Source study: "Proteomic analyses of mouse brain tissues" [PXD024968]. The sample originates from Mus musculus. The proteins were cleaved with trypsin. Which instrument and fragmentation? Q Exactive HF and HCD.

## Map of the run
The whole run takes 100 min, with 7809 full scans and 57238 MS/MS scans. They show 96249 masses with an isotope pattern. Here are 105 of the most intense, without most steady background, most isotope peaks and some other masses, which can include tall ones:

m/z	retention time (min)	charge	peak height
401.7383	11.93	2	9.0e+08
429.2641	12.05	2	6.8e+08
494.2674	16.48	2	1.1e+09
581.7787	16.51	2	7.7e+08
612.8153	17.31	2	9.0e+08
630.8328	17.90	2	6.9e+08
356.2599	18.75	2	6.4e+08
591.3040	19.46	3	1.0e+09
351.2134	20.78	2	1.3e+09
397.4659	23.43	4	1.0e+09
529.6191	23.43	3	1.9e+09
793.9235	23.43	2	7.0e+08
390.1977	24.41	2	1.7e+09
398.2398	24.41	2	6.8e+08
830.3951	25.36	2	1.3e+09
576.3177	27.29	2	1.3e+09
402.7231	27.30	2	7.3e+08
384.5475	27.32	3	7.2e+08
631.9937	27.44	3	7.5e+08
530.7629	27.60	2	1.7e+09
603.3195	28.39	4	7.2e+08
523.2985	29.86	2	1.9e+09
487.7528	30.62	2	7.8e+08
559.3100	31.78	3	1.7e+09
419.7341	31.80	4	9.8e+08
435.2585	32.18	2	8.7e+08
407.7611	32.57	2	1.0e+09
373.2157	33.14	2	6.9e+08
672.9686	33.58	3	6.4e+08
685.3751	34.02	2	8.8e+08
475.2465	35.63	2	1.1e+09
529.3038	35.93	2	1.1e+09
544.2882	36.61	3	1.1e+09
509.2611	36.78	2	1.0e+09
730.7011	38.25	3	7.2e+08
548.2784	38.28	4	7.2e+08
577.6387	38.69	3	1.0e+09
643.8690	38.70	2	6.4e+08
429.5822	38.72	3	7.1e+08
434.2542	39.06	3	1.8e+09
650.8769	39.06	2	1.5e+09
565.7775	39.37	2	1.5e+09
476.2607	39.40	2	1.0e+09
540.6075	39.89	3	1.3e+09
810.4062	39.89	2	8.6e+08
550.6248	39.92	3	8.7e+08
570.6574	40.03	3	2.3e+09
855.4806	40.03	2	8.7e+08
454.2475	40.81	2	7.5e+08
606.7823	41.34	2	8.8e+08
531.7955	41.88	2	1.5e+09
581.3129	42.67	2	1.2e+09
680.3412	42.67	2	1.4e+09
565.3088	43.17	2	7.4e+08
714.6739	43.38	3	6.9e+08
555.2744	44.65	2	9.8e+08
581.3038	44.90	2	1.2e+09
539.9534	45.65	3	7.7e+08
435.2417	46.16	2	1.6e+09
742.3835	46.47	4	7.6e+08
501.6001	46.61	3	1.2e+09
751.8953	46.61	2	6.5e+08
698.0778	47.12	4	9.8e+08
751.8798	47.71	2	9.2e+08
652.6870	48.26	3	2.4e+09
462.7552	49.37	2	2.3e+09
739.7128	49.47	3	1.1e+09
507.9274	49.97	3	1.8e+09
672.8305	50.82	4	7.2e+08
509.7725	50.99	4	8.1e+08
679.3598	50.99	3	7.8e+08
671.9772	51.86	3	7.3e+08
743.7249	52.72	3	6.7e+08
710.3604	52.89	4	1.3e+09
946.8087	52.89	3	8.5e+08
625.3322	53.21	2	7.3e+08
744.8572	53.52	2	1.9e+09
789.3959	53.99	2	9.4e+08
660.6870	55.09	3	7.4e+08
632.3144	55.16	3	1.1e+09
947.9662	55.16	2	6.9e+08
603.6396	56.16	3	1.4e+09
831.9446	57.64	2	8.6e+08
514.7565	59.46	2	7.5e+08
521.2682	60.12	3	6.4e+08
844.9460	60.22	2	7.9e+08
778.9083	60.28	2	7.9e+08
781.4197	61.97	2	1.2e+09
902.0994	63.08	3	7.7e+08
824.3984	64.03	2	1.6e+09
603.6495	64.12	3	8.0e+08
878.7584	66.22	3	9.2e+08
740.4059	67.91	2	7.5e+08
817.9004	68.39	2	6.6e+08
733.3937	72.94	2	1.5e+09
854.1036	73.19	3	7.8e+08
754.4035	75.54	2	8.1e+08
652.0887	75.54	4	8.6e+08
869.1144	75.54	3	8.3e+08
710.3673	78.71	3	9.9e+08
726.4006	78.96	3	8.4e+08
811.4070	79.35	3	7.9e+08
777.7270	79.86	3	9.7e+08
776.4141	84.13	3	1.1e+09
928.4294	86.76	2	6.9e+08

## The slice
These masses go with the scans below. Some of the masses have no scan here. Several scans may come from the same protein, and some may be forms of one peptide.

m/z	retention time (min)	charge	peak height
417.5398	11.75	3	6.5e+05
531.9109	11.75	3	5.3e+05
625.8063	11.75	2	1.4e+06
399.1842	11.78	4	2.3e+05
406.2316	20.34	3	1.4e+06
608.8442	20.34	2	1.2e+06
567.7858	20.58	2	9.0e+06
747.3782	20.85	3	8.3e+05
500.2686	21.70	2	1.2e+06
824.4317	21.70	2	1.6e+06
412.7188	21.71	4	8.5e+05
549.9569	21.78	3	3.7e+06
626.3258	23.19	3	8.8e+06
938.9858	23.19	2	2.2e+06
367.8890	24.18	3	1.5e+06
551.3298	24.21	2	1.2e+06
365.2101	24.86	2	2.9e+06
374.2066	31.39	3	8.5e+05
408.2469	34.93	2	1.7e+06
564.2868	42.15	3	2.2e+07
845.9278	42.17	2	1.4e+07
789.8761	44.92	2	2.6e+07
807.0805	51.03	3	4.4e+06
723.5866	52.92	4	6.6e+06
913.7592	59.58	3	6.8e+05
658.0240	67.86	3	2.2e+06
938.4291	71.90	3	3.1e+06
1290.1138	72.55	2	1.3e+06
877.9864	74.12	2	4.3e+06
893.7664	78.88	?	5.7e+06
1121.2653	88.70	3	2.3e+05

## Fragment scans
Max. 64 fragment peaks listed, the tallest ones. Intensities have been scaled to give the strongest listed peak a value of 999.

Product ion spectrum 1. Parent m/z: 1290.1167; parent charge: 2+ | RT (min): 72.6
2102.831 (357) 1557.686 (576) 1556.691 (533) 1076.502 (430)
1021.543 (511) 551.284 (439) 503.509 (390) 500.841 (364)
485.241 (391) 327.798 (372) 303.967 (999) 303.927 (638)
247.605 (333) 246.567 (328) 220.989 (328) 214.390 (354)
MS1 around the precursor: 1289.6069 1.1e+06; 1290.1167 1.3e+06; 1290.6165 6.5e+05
Matched peaks: y4+ (551.284), y8+ (1021.543), b14+ (1557.686)
Peptide matches:
  RIEGGSSNVFSM[Oxidation]FEQTQIQEFK at M+1, probability 0.50
Protein: Myosin regulatory light chain 2, ventricular/cardiac muscle isoform (Myl2, P51667), if the peptide is right

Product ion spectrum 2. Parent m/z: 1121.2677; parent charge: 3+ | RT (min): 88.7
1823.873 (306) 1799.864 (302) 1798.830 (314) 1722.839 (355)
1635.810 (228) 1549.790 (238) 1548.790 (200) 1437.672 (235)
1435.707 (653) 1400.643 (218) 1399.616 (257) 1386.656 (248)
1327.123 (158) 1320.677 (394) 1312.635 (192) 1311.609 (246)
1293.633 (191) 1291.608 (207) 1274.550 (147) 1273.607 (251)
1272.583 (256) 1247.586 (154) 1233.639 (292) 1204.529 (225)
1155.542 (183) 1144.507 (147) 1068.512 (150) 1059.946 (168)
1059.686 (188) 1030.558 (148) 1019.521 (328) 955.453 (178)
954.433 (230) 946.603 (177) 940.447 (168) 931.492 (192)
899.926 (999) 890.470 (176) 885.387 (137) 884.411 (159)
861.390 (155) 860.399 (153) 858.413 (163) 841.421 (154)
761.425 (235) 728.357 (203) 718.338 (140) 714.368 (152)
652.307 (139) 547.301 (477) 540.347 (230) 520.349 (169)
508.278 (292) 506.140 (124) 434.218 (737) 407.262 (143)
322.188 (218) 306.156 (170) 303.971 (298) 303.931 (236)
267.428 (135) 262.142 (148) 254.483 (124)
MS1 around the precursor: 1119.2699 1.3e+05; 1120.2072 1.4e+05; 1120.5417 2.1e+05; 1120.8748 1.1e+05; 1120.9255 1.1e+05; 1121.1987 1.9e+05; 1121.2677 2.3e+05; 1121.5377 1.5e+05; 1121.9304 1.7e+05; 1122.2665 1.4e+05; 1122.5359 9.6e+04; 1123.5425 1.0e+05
Matched peaks: y2+ +MR (306.156), y4+ +GA (434.218), y5+ +L (547.301), y7+ +TI (761.425), y8+ +E (890.470), y9+ +E (1019.521), y11+ +IT (1233.639), y12+ +S (1320.677), y13+ +D (1435.707), y14+ +L (1548.790), y15+ +S (1635.810), y16+ +S (1722.839), y17+ +T (1823.873), b5+ (540.347), b9+ (946.603), b10+ +L (1059.686), y6-NH3++ (322.188), PPVI internal (407.262), PPVIL internal (520.349), y14+ isotope (1549.790)
Peptide matches:
  AILKNPPVILYDEATSSLDSITEETILGAMR at M+1, probability 0.90
Protein: Iron-sulfur clusters transporter ABCB7, mitochondrial (Abcb7, Q61102)

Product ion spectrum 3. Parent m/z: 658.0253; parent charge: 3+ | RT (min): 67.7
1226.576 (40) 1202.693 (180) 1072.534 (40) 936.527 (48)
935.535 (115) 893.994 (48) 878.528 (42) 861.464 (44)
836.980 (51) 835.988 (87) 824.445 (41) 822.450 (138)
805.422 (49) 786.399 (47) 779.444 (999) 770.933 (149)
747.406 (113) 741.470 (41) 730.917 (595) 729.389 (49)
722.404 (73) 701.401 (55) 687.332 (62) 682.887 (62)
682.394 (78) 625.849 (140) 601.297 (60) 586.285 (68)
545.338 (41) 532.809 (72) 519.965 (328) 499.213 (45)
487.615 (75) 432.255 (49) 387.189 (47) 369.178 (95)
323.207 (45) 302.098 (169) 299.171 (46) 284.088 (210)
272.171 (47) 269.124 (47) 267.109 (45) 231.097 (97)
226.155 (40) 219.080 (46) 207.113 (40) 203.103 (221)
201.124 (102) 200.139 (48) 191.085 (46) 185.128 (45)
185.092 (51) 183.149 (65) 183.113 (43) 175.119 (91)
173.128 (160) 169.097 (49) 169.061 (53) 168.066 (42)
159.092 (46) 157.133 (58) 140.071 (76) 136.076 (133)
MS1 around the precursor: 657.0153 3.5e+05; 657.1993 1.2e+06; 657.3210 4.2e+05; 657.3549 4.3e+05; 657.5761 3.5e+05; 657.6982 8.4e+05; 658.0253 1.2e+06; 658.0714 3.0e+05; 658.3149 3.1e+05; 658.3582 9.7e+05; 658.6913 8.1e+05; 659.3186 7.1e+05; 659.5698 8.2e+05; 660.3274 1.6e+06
Matched peaks: y1+ +R (175.119), y2+ +P (272.171), y6+ (741.470), y7+ +H (878.528), y8++ +W (532.809), y9++ +W (625.849), y10++ +L (682.394), y11++ +P (730.917), y12++ +P (779.444), y13++ +L (835.988), b3+ +EGD (302.098), y11-NH3++ (722.404), y12-NH3++ (770.933), b2-H2O+ (169.061), b3-H2O+ (284.088), VT-CO internal (173.128), VT-H2O internal (183.113), VT internal (201.124), immonium W (159.092)
Peptide matches:
  EGDLPPLWWHIVTRPR, probability 0.99
Protein: NADH dehydrogenase [ubiquinone] 1 beta subcomplex subunit 9 (Ndufb9, Q9CQJ8)

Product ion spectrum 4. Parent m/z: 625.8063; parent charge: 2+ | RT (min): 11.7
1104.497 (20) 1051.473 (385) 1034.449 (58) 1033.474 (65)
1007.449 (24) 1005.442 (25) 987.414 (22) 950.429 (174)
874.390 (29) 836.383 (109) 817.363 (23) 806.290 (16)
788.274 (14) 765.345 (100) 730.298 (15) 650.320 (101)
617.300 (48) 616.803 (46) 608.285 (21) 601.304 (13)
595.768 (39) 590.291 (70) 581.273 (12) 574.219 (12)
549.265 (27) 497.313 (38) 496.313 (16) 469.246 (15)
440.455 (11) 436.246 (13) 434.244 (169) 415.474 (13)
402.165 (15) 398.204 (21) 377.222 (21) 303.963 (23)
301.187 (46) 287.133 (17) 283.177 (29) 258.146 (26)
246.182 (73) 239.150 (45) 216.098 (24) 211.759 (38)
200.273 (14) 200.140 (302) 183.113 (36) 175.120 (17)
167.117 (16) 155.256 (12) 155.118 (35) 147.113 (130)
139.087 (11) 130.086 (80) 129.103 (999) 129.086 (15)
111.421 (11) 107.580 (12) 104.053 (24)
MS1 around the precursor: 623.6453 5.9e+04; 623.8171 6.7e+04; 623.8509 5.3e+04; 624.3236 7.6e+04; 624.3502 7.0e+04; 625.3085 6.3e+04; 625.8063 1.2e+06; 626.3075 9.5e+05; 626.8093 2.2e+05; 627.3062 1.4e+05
Matched peaks: y1+ +K (147.113), y2+ +V (246.182), y3+ +M (377.222), y4+ +G (434.244), y5+ +D (549.265), y6+ +T (650.320), y7+ +D (765.345), y8+ +A (836.383), y9+ +N (950.429), y10+ +T (1051.473), y11++ +K (590.291), b2+ +AK (200.140), b3+ +T (301.187), b8+ (817.363), b9+ +G (874.390), b10+ +M (1005.442), b11+ +V (1104.497), y1-H2O+ (129.103), y1-NH3+ (130.086), y10-H2O+ (1033.474), y10-NH3+ (1034.449), b2-NH3+ (183.113), b3-H2O+ (283.177), b4-NH3+ (398.204), b5-NH3+ (469.246), b10-H2O+ (987.414), precursor-H2O++ (616.803), precursor-NH3++ (617.300), TN internal (216.098), TNA internal (287.133), TNAD internal (402.165), immonium M (104.053)
Peptide matches:
  AKTNADTDGMVK, probability 0.99
Protein: Dihydrolipoyl dehydrogenase, mitochondrial (Dld, O08749)

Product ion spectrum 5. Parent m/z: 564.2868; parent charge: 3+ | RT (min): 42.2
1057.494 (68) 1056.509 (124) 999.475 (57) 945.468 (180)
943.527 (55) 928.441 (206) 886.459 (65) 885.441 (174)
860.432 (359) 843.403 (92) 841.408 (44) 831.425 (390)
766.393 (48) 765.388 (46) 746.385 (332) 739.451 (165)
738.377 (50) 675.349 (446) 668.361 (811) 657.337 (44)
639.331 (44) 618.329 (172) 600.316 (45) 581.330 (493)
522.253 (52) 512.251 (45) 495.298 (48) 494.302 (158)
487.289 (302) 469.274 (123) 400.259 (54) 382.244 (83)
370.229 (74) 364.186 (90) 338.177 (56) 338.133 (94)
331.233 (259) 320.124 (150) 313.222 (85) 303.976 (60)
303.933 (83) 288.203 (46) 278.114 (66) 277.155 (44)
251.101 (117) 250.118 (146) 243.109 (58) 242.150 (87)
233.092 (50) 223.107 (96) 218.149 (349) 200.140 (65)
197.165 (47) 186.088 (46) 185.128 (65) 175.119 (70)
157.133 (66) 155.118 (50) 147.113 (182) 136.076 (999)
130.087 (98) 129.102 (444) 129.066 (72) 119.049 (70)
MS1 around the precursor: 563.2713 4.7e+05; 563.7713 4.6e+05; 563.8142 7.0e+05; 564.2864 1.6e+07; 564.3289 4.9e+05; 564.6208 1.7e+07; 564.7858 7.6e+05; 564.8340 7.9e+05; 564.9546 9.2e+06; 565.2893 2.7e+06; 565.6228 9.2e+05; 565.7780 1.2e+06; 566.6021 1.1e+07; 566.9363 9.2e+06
Matched peaks: y1+ +K (147.113), y2+ +A (218.149), y3+ +L (331.233), y4+ +Y (494.302), y5+ +S (581.330), y6+ +S (668.361), y7+ +Y (831.425), y8+ +N (945.468), b2+ +KA (200.140), b3+ +L (313.222), b4+ +S (400.259), b5+ +S (487.289), b6+ +M (618.329), b7+ +G (675.349), b7++ (338.177), b8+ +A (746.385), b9+ +N (860.432), b10++ +Y (512.251), y1-H2O+ (129.102), y1-NH3+ (130.087), y8-NH3+ (928.441), y9-NH3+ (999.475), y10-NH3+ (1056.509), b4-H2O+ (382.244), b5-H2O+ (469.274), b6-H2O+ (600.316), b7-H2O+ (657.337), b9-NH3+ (843.403), GA internal (129.066), AL-CO internal (157.133), AL internal (185.128), AN internal (186.088), YS-CO internal (223.107), YS-H2O internal (233.092), GAN internal (243.109), NY-CO internal (250.118), YS internal (251.101), YL internal (277.155), NY internal (278.114), YSS-H2O internal (320.124), YSS internal (338.133), SYL internal (364.186), immonium Y (136.076)
Peptide matches:
  KALSSMGANYSSYLAK, probability 0.99
Protein: Troponin T, fast skeletal muscle (Tnnt3, Q9QZ47)

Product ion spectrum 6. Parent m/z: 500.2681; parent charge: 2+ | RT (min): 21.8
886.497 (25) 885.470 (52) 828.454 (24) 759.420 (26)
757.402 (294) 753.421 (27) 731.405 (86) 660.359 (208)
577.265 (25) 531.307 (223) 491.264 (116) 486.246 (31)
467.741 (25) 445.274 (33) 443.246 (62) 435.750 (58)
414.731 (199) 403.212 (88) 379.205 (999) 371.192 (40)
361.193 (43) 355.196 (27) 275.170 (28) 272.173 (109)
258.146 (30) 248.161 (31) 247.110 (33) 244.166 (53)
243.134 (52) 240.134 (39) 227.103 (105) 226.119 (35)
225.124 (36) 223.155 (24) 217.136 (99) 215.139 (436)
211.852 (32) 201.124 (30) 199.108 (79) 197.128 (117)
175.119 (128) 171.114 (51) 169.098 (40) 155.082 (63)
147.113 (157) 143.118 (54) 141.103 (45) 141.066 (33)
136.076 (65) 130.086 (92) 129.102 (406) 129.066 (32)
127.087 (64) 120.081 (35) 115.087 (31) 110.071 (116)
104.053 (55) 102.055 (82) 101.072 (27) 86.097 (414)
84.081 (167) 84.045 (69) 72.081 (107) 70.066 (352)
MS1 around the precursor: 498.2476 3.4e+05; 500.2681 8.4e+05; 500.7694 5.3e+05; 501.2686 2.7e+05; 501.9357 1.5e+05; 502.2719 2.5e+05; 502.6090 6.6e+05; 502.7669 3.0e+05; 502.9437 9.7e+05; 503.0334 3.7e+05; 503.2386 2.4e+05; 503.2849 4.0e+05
Matched peaks: y1+ +R (175.119), y2+ +P (272.173), y3+ +M (403.212), y4+ +K (531.307), y6+ +PE (757.402), y6++ (379.205), y7++ +L (435.750), b2+ +EL (243.134), b2-H2O+ (225.124), a1+ (102.055), a2+ (215.139), precursor-H2O++ (491.264), PE-CO internal (199.108), PE internal (227.103), EK-H2O internal (240.134), EK internal (258.146), PEK internal (355.196), immonium P (70.066), immonium E-H2O (84.045), immonium K-NH3 (84.081), immonium L/I (86.097), immonium M (104.053)
Peptide matches:
  ELPEKMPR, probability 0.99
Protein: Decorin (Dcn, P28654)

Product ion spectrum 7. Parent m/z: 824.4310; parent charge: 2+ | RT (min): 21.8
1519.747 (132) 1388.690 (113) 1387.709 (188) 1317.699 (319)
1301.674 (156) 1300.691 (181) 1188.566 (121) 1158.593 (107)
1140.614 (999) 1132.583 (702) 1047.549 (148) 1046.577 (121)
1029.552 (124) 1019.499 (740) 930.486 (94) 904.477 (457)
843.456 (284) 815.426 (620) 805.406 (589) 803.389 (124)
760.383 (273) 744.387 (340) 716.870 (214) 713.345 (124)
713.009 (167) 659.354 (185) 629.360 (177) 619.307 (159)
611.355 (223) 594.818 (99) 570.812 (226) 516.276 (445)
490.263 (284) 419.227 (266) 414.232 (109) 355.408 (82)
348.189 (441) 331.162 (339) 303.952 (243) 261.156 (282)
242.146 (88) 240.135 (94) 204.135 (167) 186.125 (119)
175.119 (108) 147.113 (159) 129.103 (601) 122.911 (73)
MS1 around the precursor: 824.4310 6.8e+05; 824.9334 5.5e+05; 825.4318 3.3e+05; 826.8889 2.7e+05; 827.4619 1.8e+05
Matched peaks: y1+ +K (147.113), y2+ +G (204.135), y3+ +G (261.156), y4+ +S (348.189), y5+ +A (419.227), y6+ +A (490.263), y7+ +E (619.307), y9+ +SV (805.406), y10+ +V (904.477), y11+ +D (1019.499), y12+ +I (1132.583), y14+ +GK (1317.699), y14++ (659.354), y15++ +D (716.870), y16+ +S (1519.747), y16++ (760.383), b3+ +KSD (331.162), b5+ +GK (516.276), b6+ +I (629.360), b7+ +D (744.387), b8+ +V (843.456), b9+ +S (930.486), b10+ +V (1029.552), b11+ +E (1158.593), b13+ +AA (1300.691), b14+ +S (1387.709), y1-H2O+ (129.103), y2-H2O+ (186.125), b6-H2O+ (611.355), precursor-H2O++ (815.426), DGKI internal (414.232)
Peptide matches:
  KSDGKIDVSVEAASGGK, probability 0.99
Protein: Dihydrolipoyl dehydrogenase, mitochondrial (Dld, O08749)

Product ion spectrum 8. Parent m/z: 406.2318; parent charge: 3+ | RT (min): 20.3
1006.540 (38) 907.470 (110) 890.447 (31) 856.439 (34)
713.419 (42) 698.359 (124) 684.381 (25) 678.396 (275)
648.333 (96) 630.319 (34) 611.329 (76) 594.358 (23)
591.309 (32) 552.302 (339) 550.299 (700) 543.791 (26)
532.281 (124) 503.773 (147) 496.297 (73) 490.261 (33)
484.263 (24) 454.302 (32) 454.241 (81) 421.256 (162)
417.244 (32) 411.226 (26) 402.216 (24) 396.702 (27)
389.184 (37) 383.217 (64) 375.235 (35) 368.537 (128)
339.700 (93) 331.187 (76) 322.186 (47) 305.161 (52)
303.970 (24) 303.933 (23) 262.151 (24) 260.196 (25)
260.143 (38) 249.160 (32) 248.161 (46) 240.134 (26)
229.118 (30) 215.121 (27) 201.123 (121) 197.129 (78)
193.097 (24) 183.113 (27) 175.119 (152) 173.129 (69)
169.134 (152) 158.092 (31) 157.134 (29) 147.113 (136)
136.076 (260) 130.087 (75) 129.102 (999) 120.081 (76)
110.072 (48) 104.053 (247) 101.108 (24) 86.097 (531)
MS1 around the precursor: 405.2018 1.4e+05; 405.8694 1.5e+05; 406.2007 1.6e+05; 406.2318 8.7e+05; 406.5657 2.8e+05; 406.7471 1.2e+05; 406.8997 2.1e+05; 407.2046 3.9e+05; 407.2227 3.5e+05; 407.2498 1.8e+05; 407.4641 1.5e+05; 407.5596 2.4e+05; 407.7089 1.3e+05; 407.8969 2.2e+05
Matched peaks: y1+ +K (147.113), y2+ +T (248.161), y4++ +FQ (262.151), y7+ +NNR (907.470), y7++ (454.241), y8+ +V (1006.540), y8++ (503.773), y9++ +P (552.302), y9+++ (368.537), y1-H2O+ (129.102), y1-NH3+ (130.087), y7-NH3+ (890.447), y9-NH3++ (543.791), VNNR internal (484.263), immonium L/I (86.097), immonium K (101.108), immonium F (120.081)
Peptide matches:
  IPVNNRFQTK, probability 0.99
Protein: Dihydrolipoyl dehydrogenase, mitochondrial (Dld, O08749)

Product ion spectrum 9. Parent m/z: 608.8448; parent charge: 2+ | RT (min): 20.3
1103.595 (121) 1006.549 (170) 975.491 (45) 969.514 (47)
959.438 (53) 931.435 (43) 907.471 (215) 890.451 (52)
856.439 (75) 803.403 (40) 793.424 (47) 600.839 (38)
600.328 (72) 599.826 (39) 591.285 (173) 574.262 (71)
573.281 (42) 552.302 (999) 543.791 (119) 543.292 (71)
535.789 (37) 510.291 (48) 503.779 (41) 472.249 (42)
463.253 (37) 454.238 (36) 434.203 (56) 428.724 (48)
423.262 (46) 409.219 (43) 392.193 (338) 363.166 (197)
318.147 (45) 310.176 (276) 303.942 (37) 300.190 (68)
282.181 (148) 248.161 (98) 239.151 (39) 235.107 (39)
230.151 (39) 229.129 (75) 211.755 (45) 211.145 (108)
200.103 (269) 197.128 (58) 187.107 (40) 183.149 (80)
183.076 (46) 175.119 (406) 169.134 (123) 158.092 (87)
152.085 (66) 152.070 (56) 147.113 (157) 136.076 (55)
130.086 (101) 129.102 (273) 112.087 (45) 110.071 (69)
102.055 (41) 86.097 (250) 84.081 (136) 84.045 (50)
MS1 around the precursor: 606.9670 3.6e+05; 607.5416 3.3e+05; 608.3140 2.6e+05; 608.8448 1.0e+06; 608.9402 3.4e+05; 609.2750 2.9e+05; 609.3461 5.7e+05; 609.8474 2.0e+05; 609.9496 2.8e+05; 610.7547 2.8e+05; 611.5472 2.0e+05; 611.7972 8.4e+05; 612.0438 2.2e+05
Same neutral mass as scan 8, at another charge and at about the same time. Recurring here: that scan's y1+, y2+, y7+, y7++, y8+, y8++ and y9++.
Matched peaks: y1+ +K (147.113), y2+ +T (248.161), y6+ (793.424), y7+ +N (907.471), y7++ (454.238), y8+ +V (1006.549), y8++ (503.779), y9+ +P (1103.595), y9++ (552.302), b2+ +IP (211.145), b8+ (969.514), b9++ +T (535.789), y1-H2O+ (129.102), y1-NH3+ (130.086), y2-H2O+ (230.151), y7-NH3+ (890.451), y9-H2O++ (543.292), y9-NH3++ (543.791), a2+ (183.149), precursor-H2O++ (599.826), precursor-NH3++ (600.328), PV-CO internal (169.134), PV internal (197.128), immonium Q-NH3 (84.045), immonium K-NH3 (84.081), immonium L/I (86.097), immonium R-NH3 (112.087)
Peptide matches:
  IPVNNRFQTK, probability 0.99
Protein: Dihydrolipoyl dehydrogenase, mitochondrial (Dld, O08749)

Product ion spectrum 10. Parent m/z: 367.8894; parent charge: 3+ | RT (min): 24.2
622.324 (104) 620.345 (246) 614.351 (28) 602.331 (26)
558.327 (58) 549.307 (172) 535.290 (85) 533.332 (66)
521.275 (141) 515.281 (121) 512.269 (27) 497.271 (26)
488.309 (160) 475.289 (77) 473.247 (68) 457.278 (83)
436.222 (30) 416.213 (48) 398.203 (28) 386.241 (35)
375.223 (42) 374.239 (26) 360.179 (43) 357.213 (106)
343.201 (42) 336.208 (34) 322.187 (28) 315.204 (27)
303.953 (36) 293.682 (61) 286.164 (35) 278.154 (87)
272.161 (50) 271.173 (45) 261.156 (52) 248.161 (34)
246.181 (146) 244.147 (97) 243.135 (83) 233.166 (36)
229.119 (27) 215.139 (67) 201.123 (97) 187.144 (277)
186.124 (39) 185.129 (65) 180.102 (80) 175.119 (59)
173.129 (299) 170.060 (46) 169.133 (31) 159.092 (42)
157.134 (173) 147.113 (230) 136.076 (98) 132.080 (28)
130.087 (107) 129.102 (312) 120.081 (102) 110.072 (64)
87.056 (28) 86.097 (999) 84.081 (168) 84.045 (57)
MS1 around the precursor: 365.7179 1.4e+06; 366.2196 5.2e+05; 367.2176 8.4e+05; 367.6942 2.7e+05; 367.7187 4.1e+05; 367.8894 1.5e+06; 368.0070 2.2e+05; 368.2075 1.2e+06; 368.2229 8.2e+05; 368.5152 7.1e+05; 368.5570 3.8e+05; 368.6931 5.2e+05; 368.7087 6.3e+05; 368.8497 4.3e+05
Matched peaks: y1+ +K (147.113), y2+ +V (246.181), y3+ +E (375.223), y4+ +L (488.309), b4+ (416.213), b5+ +V (515.281), b6+ +V (614.351), y1-H2O+ (129.102), y1-NH3+ (130.087), y3-H2O+ (357.213), b4-H2O+ (398.203), b5-H2O+ (497.271), immonium E-H2O (84.045), immonium K-NH3 (84.081), immonium L/I (86.097)
Peptide matches:
  TGKEVVLEVK, probability 0.99
Protein: Alpha-1-syntrophin (Snta1, Q61234)

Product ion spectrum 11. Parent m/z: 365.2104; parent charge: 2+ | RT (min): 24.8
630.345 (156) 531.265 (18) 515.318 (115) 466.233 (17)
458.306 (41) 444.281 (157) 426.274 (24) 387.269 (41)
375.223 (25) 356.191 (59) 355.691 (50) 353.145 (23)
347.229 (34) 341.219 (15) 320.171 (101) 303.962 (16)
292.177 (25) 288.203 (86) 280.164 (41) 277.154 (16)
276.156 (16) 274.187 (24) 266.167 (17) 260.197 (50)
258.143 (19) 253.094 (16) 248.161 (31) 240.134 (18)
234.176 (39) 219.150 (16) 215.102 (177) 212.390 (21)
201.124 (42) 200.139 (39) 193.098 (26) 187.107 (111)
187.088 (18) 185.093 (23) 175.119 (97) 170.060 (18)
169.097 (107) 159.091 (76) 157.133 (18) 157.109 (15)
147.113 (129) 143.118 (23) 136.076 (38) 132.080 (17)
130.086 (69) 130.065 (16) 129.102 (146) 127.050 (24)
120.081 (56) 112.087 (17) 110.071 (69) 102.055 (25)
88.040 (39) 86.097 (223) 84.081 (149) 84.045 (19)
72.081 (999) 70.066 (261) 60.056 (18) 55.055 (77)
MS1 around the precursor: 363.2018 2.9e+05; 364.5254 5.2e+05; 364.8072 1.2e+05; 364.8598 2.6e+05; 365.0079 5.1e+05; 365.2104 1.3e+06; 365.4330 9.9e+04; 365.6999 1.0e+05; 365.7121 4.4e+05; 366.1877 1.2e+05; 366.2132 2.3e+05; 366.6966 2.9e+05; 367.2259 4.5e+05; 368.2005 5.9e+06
Matched peaks: y1+ +K (147.113), y2+ +L (260.197), y3+ +S (347.229), y4+ +P (444.281), y5+ +A (515.318), y6+ +D (630.345), b2+ +VD (215.102), y1-H2O+ (129.102), y1-NH3+ (130.086), y4-H2O+ (426.274), a2+ (187.107), a3+ (258.143), AP internal (169.097), PS internal (185.093), SL internal (201.124), immonium P (70.066), immonium V (72.081), immonium K-NH3 (84.081), immonium L/I (86.097), immonium D (88.040)
Peptide matches:
  VDAPSLK, probability 0.99
Protein: Decorin (Dcn, P28654)

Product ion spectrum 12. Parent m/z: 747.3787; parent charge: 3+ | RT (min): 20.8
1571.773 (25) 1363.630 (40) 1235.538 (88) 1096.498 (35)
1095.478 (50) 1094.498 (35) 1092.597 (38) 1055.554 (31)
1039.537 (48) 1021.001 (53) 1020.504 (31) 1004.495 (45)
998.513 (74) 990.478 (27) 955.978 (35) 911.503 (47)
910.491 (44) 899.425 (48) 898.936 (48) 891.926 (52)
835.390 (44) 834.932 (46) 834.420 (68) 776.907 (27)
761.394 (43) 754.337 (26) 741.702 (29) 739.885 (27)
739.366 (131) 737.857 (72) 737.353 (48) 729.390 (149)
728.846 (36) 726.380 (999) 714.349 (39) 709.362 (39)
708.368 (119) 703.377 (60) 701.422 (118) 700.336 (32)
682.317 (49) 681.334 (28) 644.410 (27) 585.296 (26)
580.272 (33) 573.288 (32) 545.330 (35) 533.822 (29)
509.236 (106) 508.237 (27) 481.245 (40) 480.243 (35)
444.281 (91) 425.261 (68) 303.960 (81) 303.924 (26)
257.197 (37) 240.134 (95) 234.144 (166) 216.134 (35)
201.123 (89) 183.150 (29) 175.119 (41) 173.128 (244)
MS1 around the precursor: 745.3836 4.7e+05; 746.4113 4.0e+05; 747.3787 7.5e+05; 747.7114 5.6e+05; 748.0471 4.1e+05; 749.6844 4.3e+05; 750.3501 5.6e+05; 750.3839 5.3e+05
Matched peaks: y2+ +SK (234.144), y4+ +PI (444.281), y5+ +T (545.330), y6+ +V (644.410), y8+ +HE (910.491), y9+ +E (1039.537), y12++ +THK (703.377), y14++ +FD (834.420), y15++ +D (891.926), y16++ +K (955.978), y17++ +E (1020.504), b2+ +TV (201.123), b5+ +EKD (573.288), b7+ +FD (835.390), b15++ (898.936), y2-H2O+ (216.134), a2+ (173.128), precursor-NH3+++ (741.702), y17++ isotope (1021.001)
Peptide matches:
  TVEKDFDTHKEHEVTPISK, probability 0.99
Protein: Fibronectin type III and SPRY domain-containing protein 2 (Fsd2, Q8BZ52)

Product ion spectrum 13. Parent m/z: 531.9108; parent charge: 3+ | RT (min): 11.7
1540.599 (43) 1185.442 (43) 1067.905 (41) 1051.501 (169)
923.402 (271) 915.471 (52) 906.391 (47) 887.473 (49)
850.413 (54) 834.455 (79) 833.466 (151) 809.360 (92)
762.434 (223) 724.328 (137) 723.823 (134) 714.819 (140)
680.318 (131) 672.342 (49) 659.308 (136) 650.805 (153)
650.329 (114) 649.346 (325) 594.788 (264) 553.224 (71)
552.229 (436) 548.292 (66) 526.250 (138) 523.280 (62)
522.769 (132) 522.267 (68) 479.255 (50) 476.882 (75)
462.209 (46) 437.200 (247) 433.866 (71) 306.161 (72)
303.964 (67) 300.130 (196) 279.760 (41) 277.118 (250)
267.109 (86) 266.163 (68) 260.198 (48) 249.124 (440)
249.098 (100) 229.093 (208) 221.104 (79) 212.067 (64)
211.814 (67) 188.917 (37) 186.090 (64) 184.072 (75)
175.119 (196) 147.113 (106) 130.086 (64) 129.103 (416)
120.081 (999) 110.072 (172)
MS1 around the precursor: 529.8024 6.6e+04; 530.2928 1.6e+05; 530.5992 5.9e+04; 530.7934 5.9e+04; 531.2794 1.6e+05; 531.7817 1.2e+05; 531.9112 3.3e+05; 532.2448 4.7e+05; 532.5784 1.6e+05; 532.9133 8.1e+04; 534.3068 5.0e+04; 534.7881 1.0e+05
Matched peaks: y1+ +R (175.119), y2+ +M (306.161), y3+ +M (437.200), y4+ +D (552.229), y5+ +K (680.318), y6+ +E (809.360), y7+ +N (923.402), y7++ (462.209), y8+ +K (1051.501), y8++ (526.250), y9++ +H (594.788), y10++ +E (659.308), y11++ +E (723.823), b2+ +FE (277.118), y7-NH3+ (906.391), y10-NH3++ (650.805), y11-H2O++ (714.819), a2+ (249.124), EH-H2O internal (249.098), HK internal (266.163), EH internal (267.109), immonium H (110.072), immonium F (120.081), y11++ isotope (724.328)
Peptide matches:
  FEEHKNEKDMMR, probability 0.99
Protein: NADH dehydrogenase [ubiquinone] 1 beta subcomplex subunit 9 (Ndufb9, Q9CQJ8)
Probably mixed in: NNAITMNKR, charge 2, m/z 531.28; its peaks: b2+ (229.093), b3+ (300.130), y5+ (649.346), y6+ (762.434), y7+ (833.466)

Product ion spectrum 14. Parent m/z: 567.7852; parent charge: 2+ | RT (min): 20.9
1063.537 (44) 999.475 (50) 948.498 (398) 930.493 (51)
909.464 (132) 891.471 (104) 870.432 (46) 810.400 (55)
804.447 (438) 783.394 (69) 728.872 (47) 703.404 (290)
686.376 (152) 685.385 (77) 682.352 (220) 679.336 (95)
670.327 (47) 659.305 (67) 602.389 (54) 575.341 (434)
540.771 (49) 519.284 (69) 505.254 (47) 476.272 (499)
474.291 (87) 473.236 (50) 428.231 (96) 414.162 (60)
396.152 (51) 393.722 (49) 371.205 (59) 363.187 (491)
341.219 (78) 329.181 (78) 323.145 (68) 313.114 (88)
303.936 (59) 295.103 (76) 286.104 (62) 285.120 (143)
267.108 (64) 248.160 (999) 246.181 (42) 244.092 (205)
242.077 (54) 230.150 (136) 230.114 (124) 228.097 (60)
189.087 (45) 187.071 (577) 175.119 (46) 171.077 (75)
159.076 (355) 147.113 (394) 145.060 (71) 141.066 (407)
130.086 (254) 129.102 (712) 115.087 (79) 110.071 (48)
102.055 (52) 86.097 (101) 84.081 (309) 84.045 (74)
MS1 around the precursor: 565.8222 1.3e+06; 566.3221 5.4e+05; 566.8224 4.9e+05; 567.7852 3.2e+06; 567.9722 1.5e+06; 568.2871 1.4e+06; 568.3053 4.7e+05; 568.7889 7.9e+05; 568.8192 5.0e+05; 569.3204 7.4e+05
Matched peaks: y1+ +K (147.113), y2+ +T (248.160), y3+ +D (363.187), y4+ +I (476.272), y5+ +V (575.341), y6+ +Q (703.404), y7+ +T (804.447), y8+ +S (891.471), y9+ +G (948.498), y10+ +D (1063.537), b2+ +AD (187.071), b3+ +G (244.092), b7+ (659.305), y1-H2O+ (129.102), y1-NH3+ (130.086), y2-H2O+ (230.150), y6-H2O+ (685.385), y6-NH3+ (686.376), y7-H2O++ (393.722), y9-H2O+ (930.493), b4-H2O+ (313.114), b5-H2O+ (414.162), a2+ (159.076), GS internal (145.060), ST-H2O internal (171.077), ST internal (189.087), TQ internal (230.114), TQV internal (329.181), QVI internal (341.219), immonium Q-NH3 (84.045), immonium K-NH3 (84.081), immonium L/I (86.097)
Peptide matches:
  ADGSTQVIDTK, probability 0.99
Protein: Dihydrolipoyl dehydrogenase, mitochondrial (Dld, O08749)

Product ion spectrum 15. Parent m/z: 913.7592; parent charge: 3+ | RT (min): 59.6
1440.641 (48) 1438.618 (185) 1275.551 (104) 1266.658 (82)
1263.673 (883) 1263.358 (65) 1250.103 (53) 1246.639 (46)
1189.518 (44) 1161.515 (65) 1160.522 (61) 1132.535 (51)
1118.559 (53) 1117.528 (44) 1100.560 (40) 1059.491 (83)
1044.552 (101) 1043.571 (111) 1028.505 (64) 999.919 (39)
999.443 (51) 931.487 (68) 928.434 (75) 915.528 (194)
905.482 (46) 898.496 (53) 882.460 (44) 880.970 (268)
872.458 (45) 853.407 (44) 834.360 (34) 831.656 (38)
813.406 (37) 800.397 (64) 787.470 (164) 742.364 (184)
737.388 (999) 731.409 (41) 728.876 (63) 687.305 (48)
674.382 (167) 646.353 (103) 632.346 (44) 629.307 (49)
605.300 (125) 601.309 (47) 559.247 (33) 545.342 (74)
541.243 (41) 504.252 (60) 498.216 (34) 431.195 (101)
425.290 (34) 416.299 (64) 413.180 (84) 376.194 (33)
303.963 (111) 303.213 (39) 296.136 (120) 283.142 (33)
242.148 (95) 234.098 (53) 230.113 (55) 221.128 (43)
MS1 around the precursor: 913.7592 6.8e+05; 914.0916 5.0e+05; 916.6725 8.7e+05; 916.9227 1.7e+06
Matched peaks: y3+ +SNR (376.194), y4+ +Q (504.252), y5+ +T (605.300), y6+ +H (742.364), y7+ +W (928.434), y8+ +M (1059.491), y10+ +SE (1275.551), y11+ +Y (1438.618), b3+ +GTH (296.136), b6+ +YGL (629.307), b18++ (999.443), y20-NH3++ (1132.535), b5-H2O+ (498.216), a6+ (601.309)
Peptide matches:
  GTHYGLLANSSSIYSEMWHTQSNR, probability 0.90
Protein: Iron-sulfur clusters transporter ABCB7, mitochondrial (Abcb7, Q61102)

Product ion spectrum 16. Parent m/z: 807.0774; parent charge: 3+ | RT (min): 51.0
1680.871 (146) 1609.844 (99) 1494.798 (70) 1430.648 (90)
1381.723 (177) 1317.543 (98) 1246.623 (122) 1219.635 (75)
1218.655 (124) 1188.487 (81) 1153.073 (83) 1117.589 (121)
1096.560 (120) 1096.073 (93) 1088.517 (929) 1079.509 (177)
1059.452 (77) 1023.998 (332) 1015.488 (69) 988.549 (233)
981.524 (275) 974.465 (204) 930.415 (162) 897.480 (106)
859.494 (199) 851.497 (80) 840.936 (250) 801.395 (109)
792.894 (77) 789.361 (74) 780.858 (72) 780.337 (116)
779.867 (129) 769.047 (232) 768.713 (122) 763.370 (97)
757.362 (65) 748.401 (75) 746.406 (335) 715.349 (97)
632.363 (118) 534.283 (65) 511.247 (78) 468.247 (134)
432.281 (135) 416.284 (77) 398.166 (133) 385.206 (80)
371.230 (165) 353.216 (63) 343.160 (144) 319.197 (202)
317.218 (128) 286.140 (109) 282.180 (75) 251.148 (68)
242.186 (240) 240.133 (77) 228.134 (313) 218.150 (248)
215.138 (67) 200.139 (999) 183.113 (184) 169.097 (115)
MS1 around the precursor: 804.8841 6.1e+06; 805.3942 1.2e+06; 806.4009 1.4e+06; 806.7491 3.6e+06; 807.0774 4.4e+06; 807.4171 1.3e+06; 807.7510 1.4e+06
Matched peaks: y2+ +AK (218.150), y3+ +V (317.218), y4+ +V (416.284), y8+ (851.497), y9+ +H (988.549), y11+ +TE (1218.655), y12+ +Y (1381.723), y13+ +I (1494.798), y14+ +D (1609.844), y15+ +A (1680.871), y15++ (840.936), y16++ +I (897.480), y18++ +PA (981.524), y20++ +DN[Deamidated] (1096.560), y21++ +I (1153.073), b2+ +NI (228.134), b3+ +D (343.160), a2+ (200.139), precursor-NH3+++ (801.395), PAI internal (282.180), PAIA internal (353.216), PAIAD internal (468.247)
Peptide matches:
  NIDN[Deamidated]PAIADIYTEHAHQVVVAK, probability 0.95
Protein: WD repeat-containing protein 1 (Wdr1, O88342)

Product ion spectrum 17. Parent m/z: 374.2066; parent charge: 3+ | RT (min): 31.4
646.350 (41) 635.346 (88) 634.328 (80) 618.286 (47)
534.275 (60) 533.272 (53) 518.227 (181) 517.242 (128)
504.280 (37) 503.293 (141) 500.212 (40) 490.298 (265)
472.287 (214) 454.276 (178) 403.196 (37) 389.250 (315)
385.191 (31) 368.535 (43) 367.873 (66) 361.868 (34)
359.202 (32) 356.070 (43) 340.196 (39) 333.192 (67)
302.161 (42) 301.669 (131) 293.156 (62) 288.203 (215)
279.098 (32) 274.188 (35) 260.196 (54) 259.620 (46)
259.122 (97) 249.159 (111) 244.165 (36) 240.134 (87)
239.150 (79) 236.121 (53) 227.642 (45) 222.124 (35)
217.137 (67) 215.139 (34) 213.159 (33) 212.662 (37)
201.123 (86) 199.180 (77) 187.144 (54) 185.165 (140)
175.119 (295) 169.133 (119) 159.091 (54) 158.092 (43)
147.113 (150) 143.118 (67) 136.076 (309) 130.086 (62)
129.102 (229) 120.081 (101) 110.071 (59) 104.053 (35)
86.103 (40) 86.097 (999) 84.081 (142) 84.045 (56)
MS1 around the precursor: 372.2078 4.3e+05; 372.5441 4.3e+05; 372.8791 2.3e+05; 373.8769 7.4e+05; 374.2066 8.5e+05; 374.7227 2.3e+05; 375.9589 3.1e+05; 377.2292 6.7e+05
Matched peaks: y1+ +R (175.119), y2+ +L (288.203), y3+ +T (389.250), y4+ +T (490.298), b2+ +[Gln->pyro-Glu]-QK (240.134), b3+ +Y (403.196), b4+ +D (518.227), y1-NH3+ (158.092), y4-H2O+ (472.287), b2-H2O+ (222.124), b3-H2O+ (385.191), b4-H2O+ (500.212), a1+ (84.045), IT-CO internal (187.144), IT internal (215.139), YD internal (279.098), immonium K-NH3 (84.081), immonium L/I (86.097), immonium Y (136.076)
Peptide matches:
  [Gln->pyro-Glu]-QKYDITTLR, probability 0.99
Protein: Troponin T, fast skeletal muscle (Tnnt3, Q9QZ47)

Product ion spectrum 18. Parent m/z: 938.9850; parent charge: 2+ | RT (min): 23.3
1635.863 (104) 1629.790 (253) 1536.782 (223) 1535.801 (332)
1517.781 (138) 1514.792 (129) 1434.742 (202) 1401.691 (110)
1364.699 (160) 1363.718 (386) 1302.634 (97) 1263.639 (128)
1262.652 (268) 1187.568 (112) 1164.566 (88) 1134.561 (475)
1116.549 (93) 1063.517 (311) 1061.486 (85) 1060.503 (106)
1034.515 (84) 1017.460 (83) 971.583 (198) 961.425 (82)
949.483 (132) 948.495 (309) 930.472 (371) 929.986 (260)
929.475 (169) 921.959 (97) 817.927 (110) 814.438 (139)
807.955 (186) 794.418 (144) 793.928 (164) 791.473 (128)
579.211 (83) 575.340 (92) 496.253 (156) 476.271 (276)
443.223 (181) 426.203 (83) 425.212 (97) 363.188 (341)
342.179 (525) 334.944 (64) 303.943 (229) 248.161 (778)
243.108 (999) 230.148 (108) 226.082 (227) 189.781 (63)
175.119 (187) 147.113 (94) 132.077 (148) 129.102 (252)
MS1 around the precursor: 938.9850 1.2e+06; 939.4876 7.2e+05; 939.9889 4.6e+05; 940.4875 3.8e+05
Compared with scan 14, this peptide measures about 742.40 Da heavier. Recurring here: that scan's y1+, y2+, y3+, y4+, y5+, y9+ and y10+. Moved by the same mass: that scan's b2+ to 929.475 (b9+ here), b7+ to 1401.691 (b14+ here).
Matched peaks: y1+ +K (147.113), y2+ +T (248.161), y3+ +D (363.188), y4+ +I (476.271), y5+ +V (575.340), y9+ (948.495), y10+ +D (1063.517), y11+ +A (1134.561), y12+ +K (1262.652), y13+ +T (1363.718), y14+ +A (1434.742), y15+ +T (1535.801), y16++ +V (817.927), b2+ +NQ (243.108), b3+ +V (342.179), b4+ +T (443.223), b8+ (814.438), b9+ +D (929.475), b13+ (1302.634), b14+ +V (1401.691), b15+ +I (1514.792), b16+ +D (1629.790), y1-H2O+ (129.102), y2-H2O+ (230.148), y11-H2O+ (1116.549), y15-H2O+ (1517.781), b2-NH3+ (226.082), b4-H2O+ (425.212), b4-NH3+ (426.203), b5-H2O+ (496.253), precursor-H2O++ (929.986), precursor-NH3++ (930.472)
Peptide matches:
  NQVTATKADGSTQVIDTK, probability 0.99
Protein: Dihydrolipoyl dehydrogenase, mitochondrial (Dld, O08749)

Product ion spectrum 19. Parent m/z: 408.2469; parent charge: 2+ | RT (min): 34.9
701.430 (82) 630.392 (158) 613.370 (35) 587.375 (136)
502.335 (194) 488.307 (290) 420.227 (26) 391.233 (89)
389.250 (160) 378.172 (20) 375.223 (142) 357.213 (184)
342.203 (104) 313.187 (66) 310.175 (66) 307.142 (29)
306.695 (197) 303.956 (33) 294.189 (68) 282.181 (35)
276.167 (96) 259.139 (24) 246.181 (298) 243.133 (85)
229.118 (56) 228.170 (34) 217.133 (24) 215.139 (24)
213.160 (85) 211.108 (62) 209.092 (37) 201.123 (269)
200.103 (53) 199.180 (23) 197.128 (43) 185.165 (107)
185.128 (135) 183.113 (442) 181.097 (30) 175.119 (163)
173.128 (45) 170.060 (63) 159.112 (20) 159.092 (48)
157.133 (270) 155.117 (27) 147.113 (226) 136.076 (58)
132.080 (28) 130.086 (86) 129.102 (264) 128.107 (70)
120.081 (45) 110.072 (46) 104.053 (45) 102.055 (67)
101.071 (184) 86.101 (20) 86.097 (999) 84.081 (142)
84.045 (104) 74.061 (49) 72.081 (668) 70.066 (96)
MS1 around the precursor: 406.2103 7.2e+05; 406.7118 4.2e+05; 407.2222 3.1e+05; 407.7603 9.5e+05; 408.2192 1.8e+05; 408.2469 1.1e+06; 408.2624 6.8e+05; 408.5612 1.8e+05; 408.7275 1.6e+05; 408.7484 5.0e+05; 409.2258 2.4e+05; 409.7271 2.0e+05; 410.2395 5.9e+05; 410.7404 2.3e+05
Against scan 10, the neutral mass is about 286.17 Da lighter. Recurring here: that scan's y1+, y2+, y3+ and y4+. Shifted by that mass: scan 10's b5+ to 229.118 (b2+ here).
Matched peaks: y1+ +K (147.113), y2+ +V (246.181), y3+ +E (375.223), y4+ +L (488.307), y5+ +V (587.375), y5++ (294.189), b2+ +EV (229.118), y1-H2O+ (129.102), y1-NH3+ (130.086), y2-H2O+ (228.170), y3-H2O+ (357.213), b2-H2O+ (211.108), b3-H2O+ (310.175), a1+ (102.055), a2+ (201.123), VL-CO internal (185.165), VL internal (213.160), LE-CO internal (215.139), LE internal (243.133), VLE internal (342.203), immonium V (72.081), immonium E-H2O (84.045), immonium K-NH3 (84.081), immonium L/I (86.097)
Peptide matches:
  EVVLEVK, probability 0.99
Protein: Alpha-1-syntrophin (Snta1, Q61234)
Probably mixed in: LAQLITR, charge 2, m/z 407.76; its peaks: y1+ (175.119), b2+ (185.128), y2+ (276.167), b3+ (313.187), y3+ (389.250), y4+ (502.335), y5+ (630.392), y6+ (701.430)

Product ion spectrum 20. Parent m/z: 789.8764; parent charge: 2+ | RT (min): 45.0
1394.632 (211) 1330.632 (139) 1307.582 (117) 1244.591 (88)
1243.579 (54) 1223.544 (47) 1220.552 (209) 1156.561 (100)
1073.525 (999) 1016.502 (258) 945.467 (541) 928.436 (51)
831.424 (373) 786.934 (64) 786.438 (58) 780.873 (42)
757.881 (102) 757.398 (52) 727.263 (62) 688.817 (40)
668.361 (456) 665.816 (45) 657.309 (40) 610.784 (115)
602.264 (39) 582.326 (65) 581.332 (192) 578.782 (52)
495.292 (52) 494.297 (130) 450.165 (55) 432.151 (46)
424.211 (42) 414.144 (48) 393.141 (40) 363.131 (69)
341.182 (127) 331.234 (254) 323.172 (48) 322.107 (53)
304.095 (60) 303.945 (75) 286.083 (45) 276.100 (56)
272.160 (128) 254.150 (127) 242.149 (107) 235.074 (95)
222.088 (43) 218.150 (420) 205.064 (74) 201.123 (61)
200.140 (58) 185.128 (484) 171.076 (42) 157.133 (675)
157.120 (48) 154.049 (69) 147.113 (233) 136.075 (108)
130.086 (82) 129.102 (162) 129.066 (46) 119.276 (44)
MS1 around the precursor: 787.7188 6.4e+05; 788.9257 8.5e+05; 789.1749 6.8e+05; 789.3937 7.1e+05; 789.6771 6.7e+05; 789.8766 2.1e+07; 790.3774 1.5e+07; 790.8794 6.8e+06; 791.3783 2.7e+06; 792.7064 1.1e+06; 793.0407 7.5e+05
Relative to scan 5, the neutral mass is about 112.10 Da lighter. The peaks in common include that scan's y1+, y2+, y3+, y4+, y5+, y6+, y7+ and y8+.
Matched peaks: y1+ +K (147.113), y2+ +A (218.150), y3+ +L (331.234), y4+ +Y (494.297), y5+ +S (581.332), y6+ +S (668.361), y7+ +Y (831.424), y8+ +N (945.467), y9+ +A (1016.502), y10+ +G (1073.525), y11+ +M[Oxidation] (1220.552), y11++ (610.784), y12+ +S (1307.582), y13+ +S (1394.632), b2+ +AL (185.128), b3+ +S (272.160), y1-H2O+ (129.102), y1-NH3+ (130.086), y2-H2O+ (200.140), y2-NH3+ (201.123), y8-NH3+ (928.436), y11-CH4SO+ (1156.561), y11-CH4SO++ (578.782), y11-NH3++ (602.264), y13-CH4SO+ (1330.632), y13-H2O++ (688.817), b3-H2O+ (254.150), b4-H2O+ (341.182), a2+ (157.133), precursor-CH4SO++ (757.881), precursor-H2O++ (780.873), GA internal (129.066), M[Oxidation]G internal (205.064), SM[Oxidation] internal (235.074), M[Oxidation]GA internal (276.100), SSM[Oxidation]-H2O internal (304.095), SSM[Oxidation] internal (322.107), SM[Oxidation]GA internal (363.131), immonium Y (136.075)
Peptide matches:
  ALSSM[Oxidation]GANYSSYLAK, probability 0.99
Protein: Troponin T, fast skeletal muscle (Tnnt3, Q9QZ47)

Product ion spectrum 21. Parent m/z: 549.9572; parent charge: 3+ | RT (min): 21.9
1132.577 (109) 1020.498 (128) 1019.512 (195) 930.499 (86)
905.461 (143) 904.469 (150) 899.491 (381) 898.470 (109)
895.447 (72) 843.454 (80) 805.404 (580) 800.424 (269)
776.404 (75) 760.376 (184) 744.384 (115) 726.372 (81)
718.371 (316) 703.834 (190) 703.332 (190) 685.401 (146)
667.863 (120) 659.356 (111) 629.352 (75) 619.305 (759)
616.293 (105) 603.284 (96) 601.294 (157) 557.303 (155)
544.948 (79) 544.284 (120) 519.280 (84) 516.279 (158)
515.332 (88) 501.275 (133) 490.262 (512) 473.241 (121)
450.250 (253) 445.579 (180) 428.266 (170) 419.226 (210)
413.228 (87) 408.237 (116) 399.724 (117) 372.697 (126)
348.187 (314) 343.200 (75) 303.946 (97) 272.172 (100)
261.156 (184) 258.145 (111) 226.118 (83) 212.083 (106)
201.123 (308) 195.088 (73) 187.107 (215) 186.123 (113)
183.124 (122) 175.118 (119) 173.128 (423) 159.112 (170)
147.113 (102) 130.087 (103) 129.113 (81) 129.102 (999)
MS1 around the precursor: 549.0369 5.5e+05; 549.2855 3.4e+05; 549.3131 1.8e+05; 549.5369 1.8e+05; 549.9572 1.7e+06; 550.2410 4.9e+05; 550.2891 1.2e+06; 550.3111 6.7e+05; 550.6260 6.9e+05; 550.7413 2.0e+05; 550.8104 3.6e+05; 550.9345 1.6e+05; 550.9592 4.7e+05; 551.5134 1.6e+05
Same neutral mass as scan 7, in a different charge state and at about the same time. Recurring here: scan 7's y6+, y7+, y9+, y10+, y11+, y12+, y14++ and y16++.
Matched peaks: y1+ +K (147.113), y3+ +GG (261.156), y4+ +S (348.187), y5+ +A (419.226), y6+ +A (490.262), y7+ +E (619.305), y8+ +V (718.371), y9+ +S (805.404), y10+ +V (904.469), y11+ +D (1019.512), y12+ +I (1132.577), y14++ +GK (659.356), y16++ +SD (760.376), b5+ (516.279), b6+ +I (629.352), b7+ +D (744.384), b7++ (372.697), b8+ +V (843.454), b9+ +S (930.499), y1-H2O+ (129.102), y1-NH3+ (130.087), y2-H2O+ (186.123), y2-NH3+ (187.107), y6-NH3+ (473.241), y7-H2O+ (601.294), b7-H2O+ (726.372), b8-H2O++ (413.228), precursor-NH3+++ (544.284)
Peptide matches:
  KSDGKIDVSVEAASGGK, probability 0.99
Protein: Dihydrolipoyl dehydrogenase, mitochondrial (Dld, O08749)

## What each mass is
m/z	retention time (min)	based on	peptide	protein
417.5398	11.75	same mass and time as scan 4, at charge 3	AKTNADTDGMVK	Dld
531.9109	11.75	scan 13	FEEHKNEKDMMR	Ndufb9
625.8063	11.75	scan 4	AKTNADTDGMVK	Dld
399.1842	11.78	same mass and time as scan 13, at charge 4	FEEHKNEKDMMR	Ndufb9
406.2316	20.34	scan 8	IPVNNRFQTK	Dld
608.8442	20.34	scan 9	IPVNNRFQTK	Dld
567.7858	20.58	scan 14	ADGSTQVIDTK	Dld
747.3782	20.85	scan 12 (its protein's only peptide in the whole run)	TVEKDFDTHKEHEVTPISK	Fsd2 (rests on one peptide)
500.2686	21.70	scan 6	ELPEKMPR	Dcn
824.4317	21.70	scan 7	KSDGKIDVSVEAASGGK	Dld
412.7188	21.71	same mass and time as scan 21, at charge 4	KSDGKIDVSVEAASGGK	Dld
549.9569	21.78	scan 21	KSDGKIDVSVEAASGGK	Dld
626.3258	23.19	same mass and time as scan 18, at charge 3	NQVTATKADGSTQVIDTK	Dld
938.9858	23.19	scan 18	NQVTATKADGSTQVIDTK	Dld
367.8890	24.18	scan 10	TGKEVVLEVK	Snta1
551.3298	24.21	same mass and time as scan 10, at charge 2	TGKEVVLEVK	Snta1
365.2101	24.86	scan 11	VDAPSLK	Dcn
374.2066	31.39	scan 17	[Gln->pyro-Glu]-QKYDITTLR	Tnnt3
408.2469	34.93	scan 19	EVVLEVK	Snta1
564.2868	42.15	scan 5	KALSSMGANYSSYLAK	Tnnt3
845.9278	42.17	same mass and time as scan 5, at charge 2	KALSSMGANYSSYLAK	Tnnt3
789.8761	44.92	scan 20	ALSSM[Oxidation]GANYSSYLAK	Tnnt3
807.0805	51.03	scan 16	NIDN[Deamidated]PAIADIYTEHAHQVVVAK	Wdr1
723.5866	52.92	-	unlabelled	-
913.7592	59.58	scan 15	GTHYGLLANSSSIYSEMWHTQSNR	Abcb7
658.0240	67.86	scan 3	EGDLPPLWWHIVTRPR	Ndufb9
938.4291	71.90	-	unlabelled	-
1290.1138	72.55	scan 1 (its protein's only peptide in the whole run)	RIEGGSSNVFSM[Oxidation]FEQTQIQEFK at M+1 (only a guess)	Myl2, if the peptide is right (rests on one peptide)
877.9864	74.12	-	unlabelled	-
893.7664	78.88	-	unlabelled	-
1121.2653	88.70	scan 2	AILKNPPVILYDEATSSLDSITEETILGAMR at M+1	Abcb7

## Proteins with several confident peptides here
- Scans 2 and 15: 2 peptides of Iron-sulfur clusters transporter ABCB7, mitochondrial (Abcb7, Q61102). These scans cover residues 622-652 and 688-711 of its 752 residues.
- Scans 3 and 13: 2 peptides of NADH dehydrogenase [ubiquinone] 1 beta subcomplex subunit 9 (Ndufb9, Q9CQJ8). These scans cover residues 48-59 and 160-175 of its 179 residues.
- Scans 4, 7, 8, 9, 14, 18 and 21: 5 peptides of Dihydrolipoyl dehydrogenase, mitochondrial (Dld, O08749). These scans cover residues 160-177, 284-300, 337-346 and 429-440 of its 509 residues.
- Scans 5, 17 and 20: 3 peptides of Troponin T, fast skeletal muscle (Tnnt3, Q9QZ47). These scans cover residues 159-174 and 238-246 of its 272 residues.
- Scans 6 and 11: 2 peptides of Decorin (Dcn, P28654). These scans cover residues 138-145 and 231-237 of its 354 residues.
- Scans 10 and 19: 2 peptides of Alpha-1-syntrophin (Snta1, Q61234). These scans cover residues 152-161 of its 503 residues.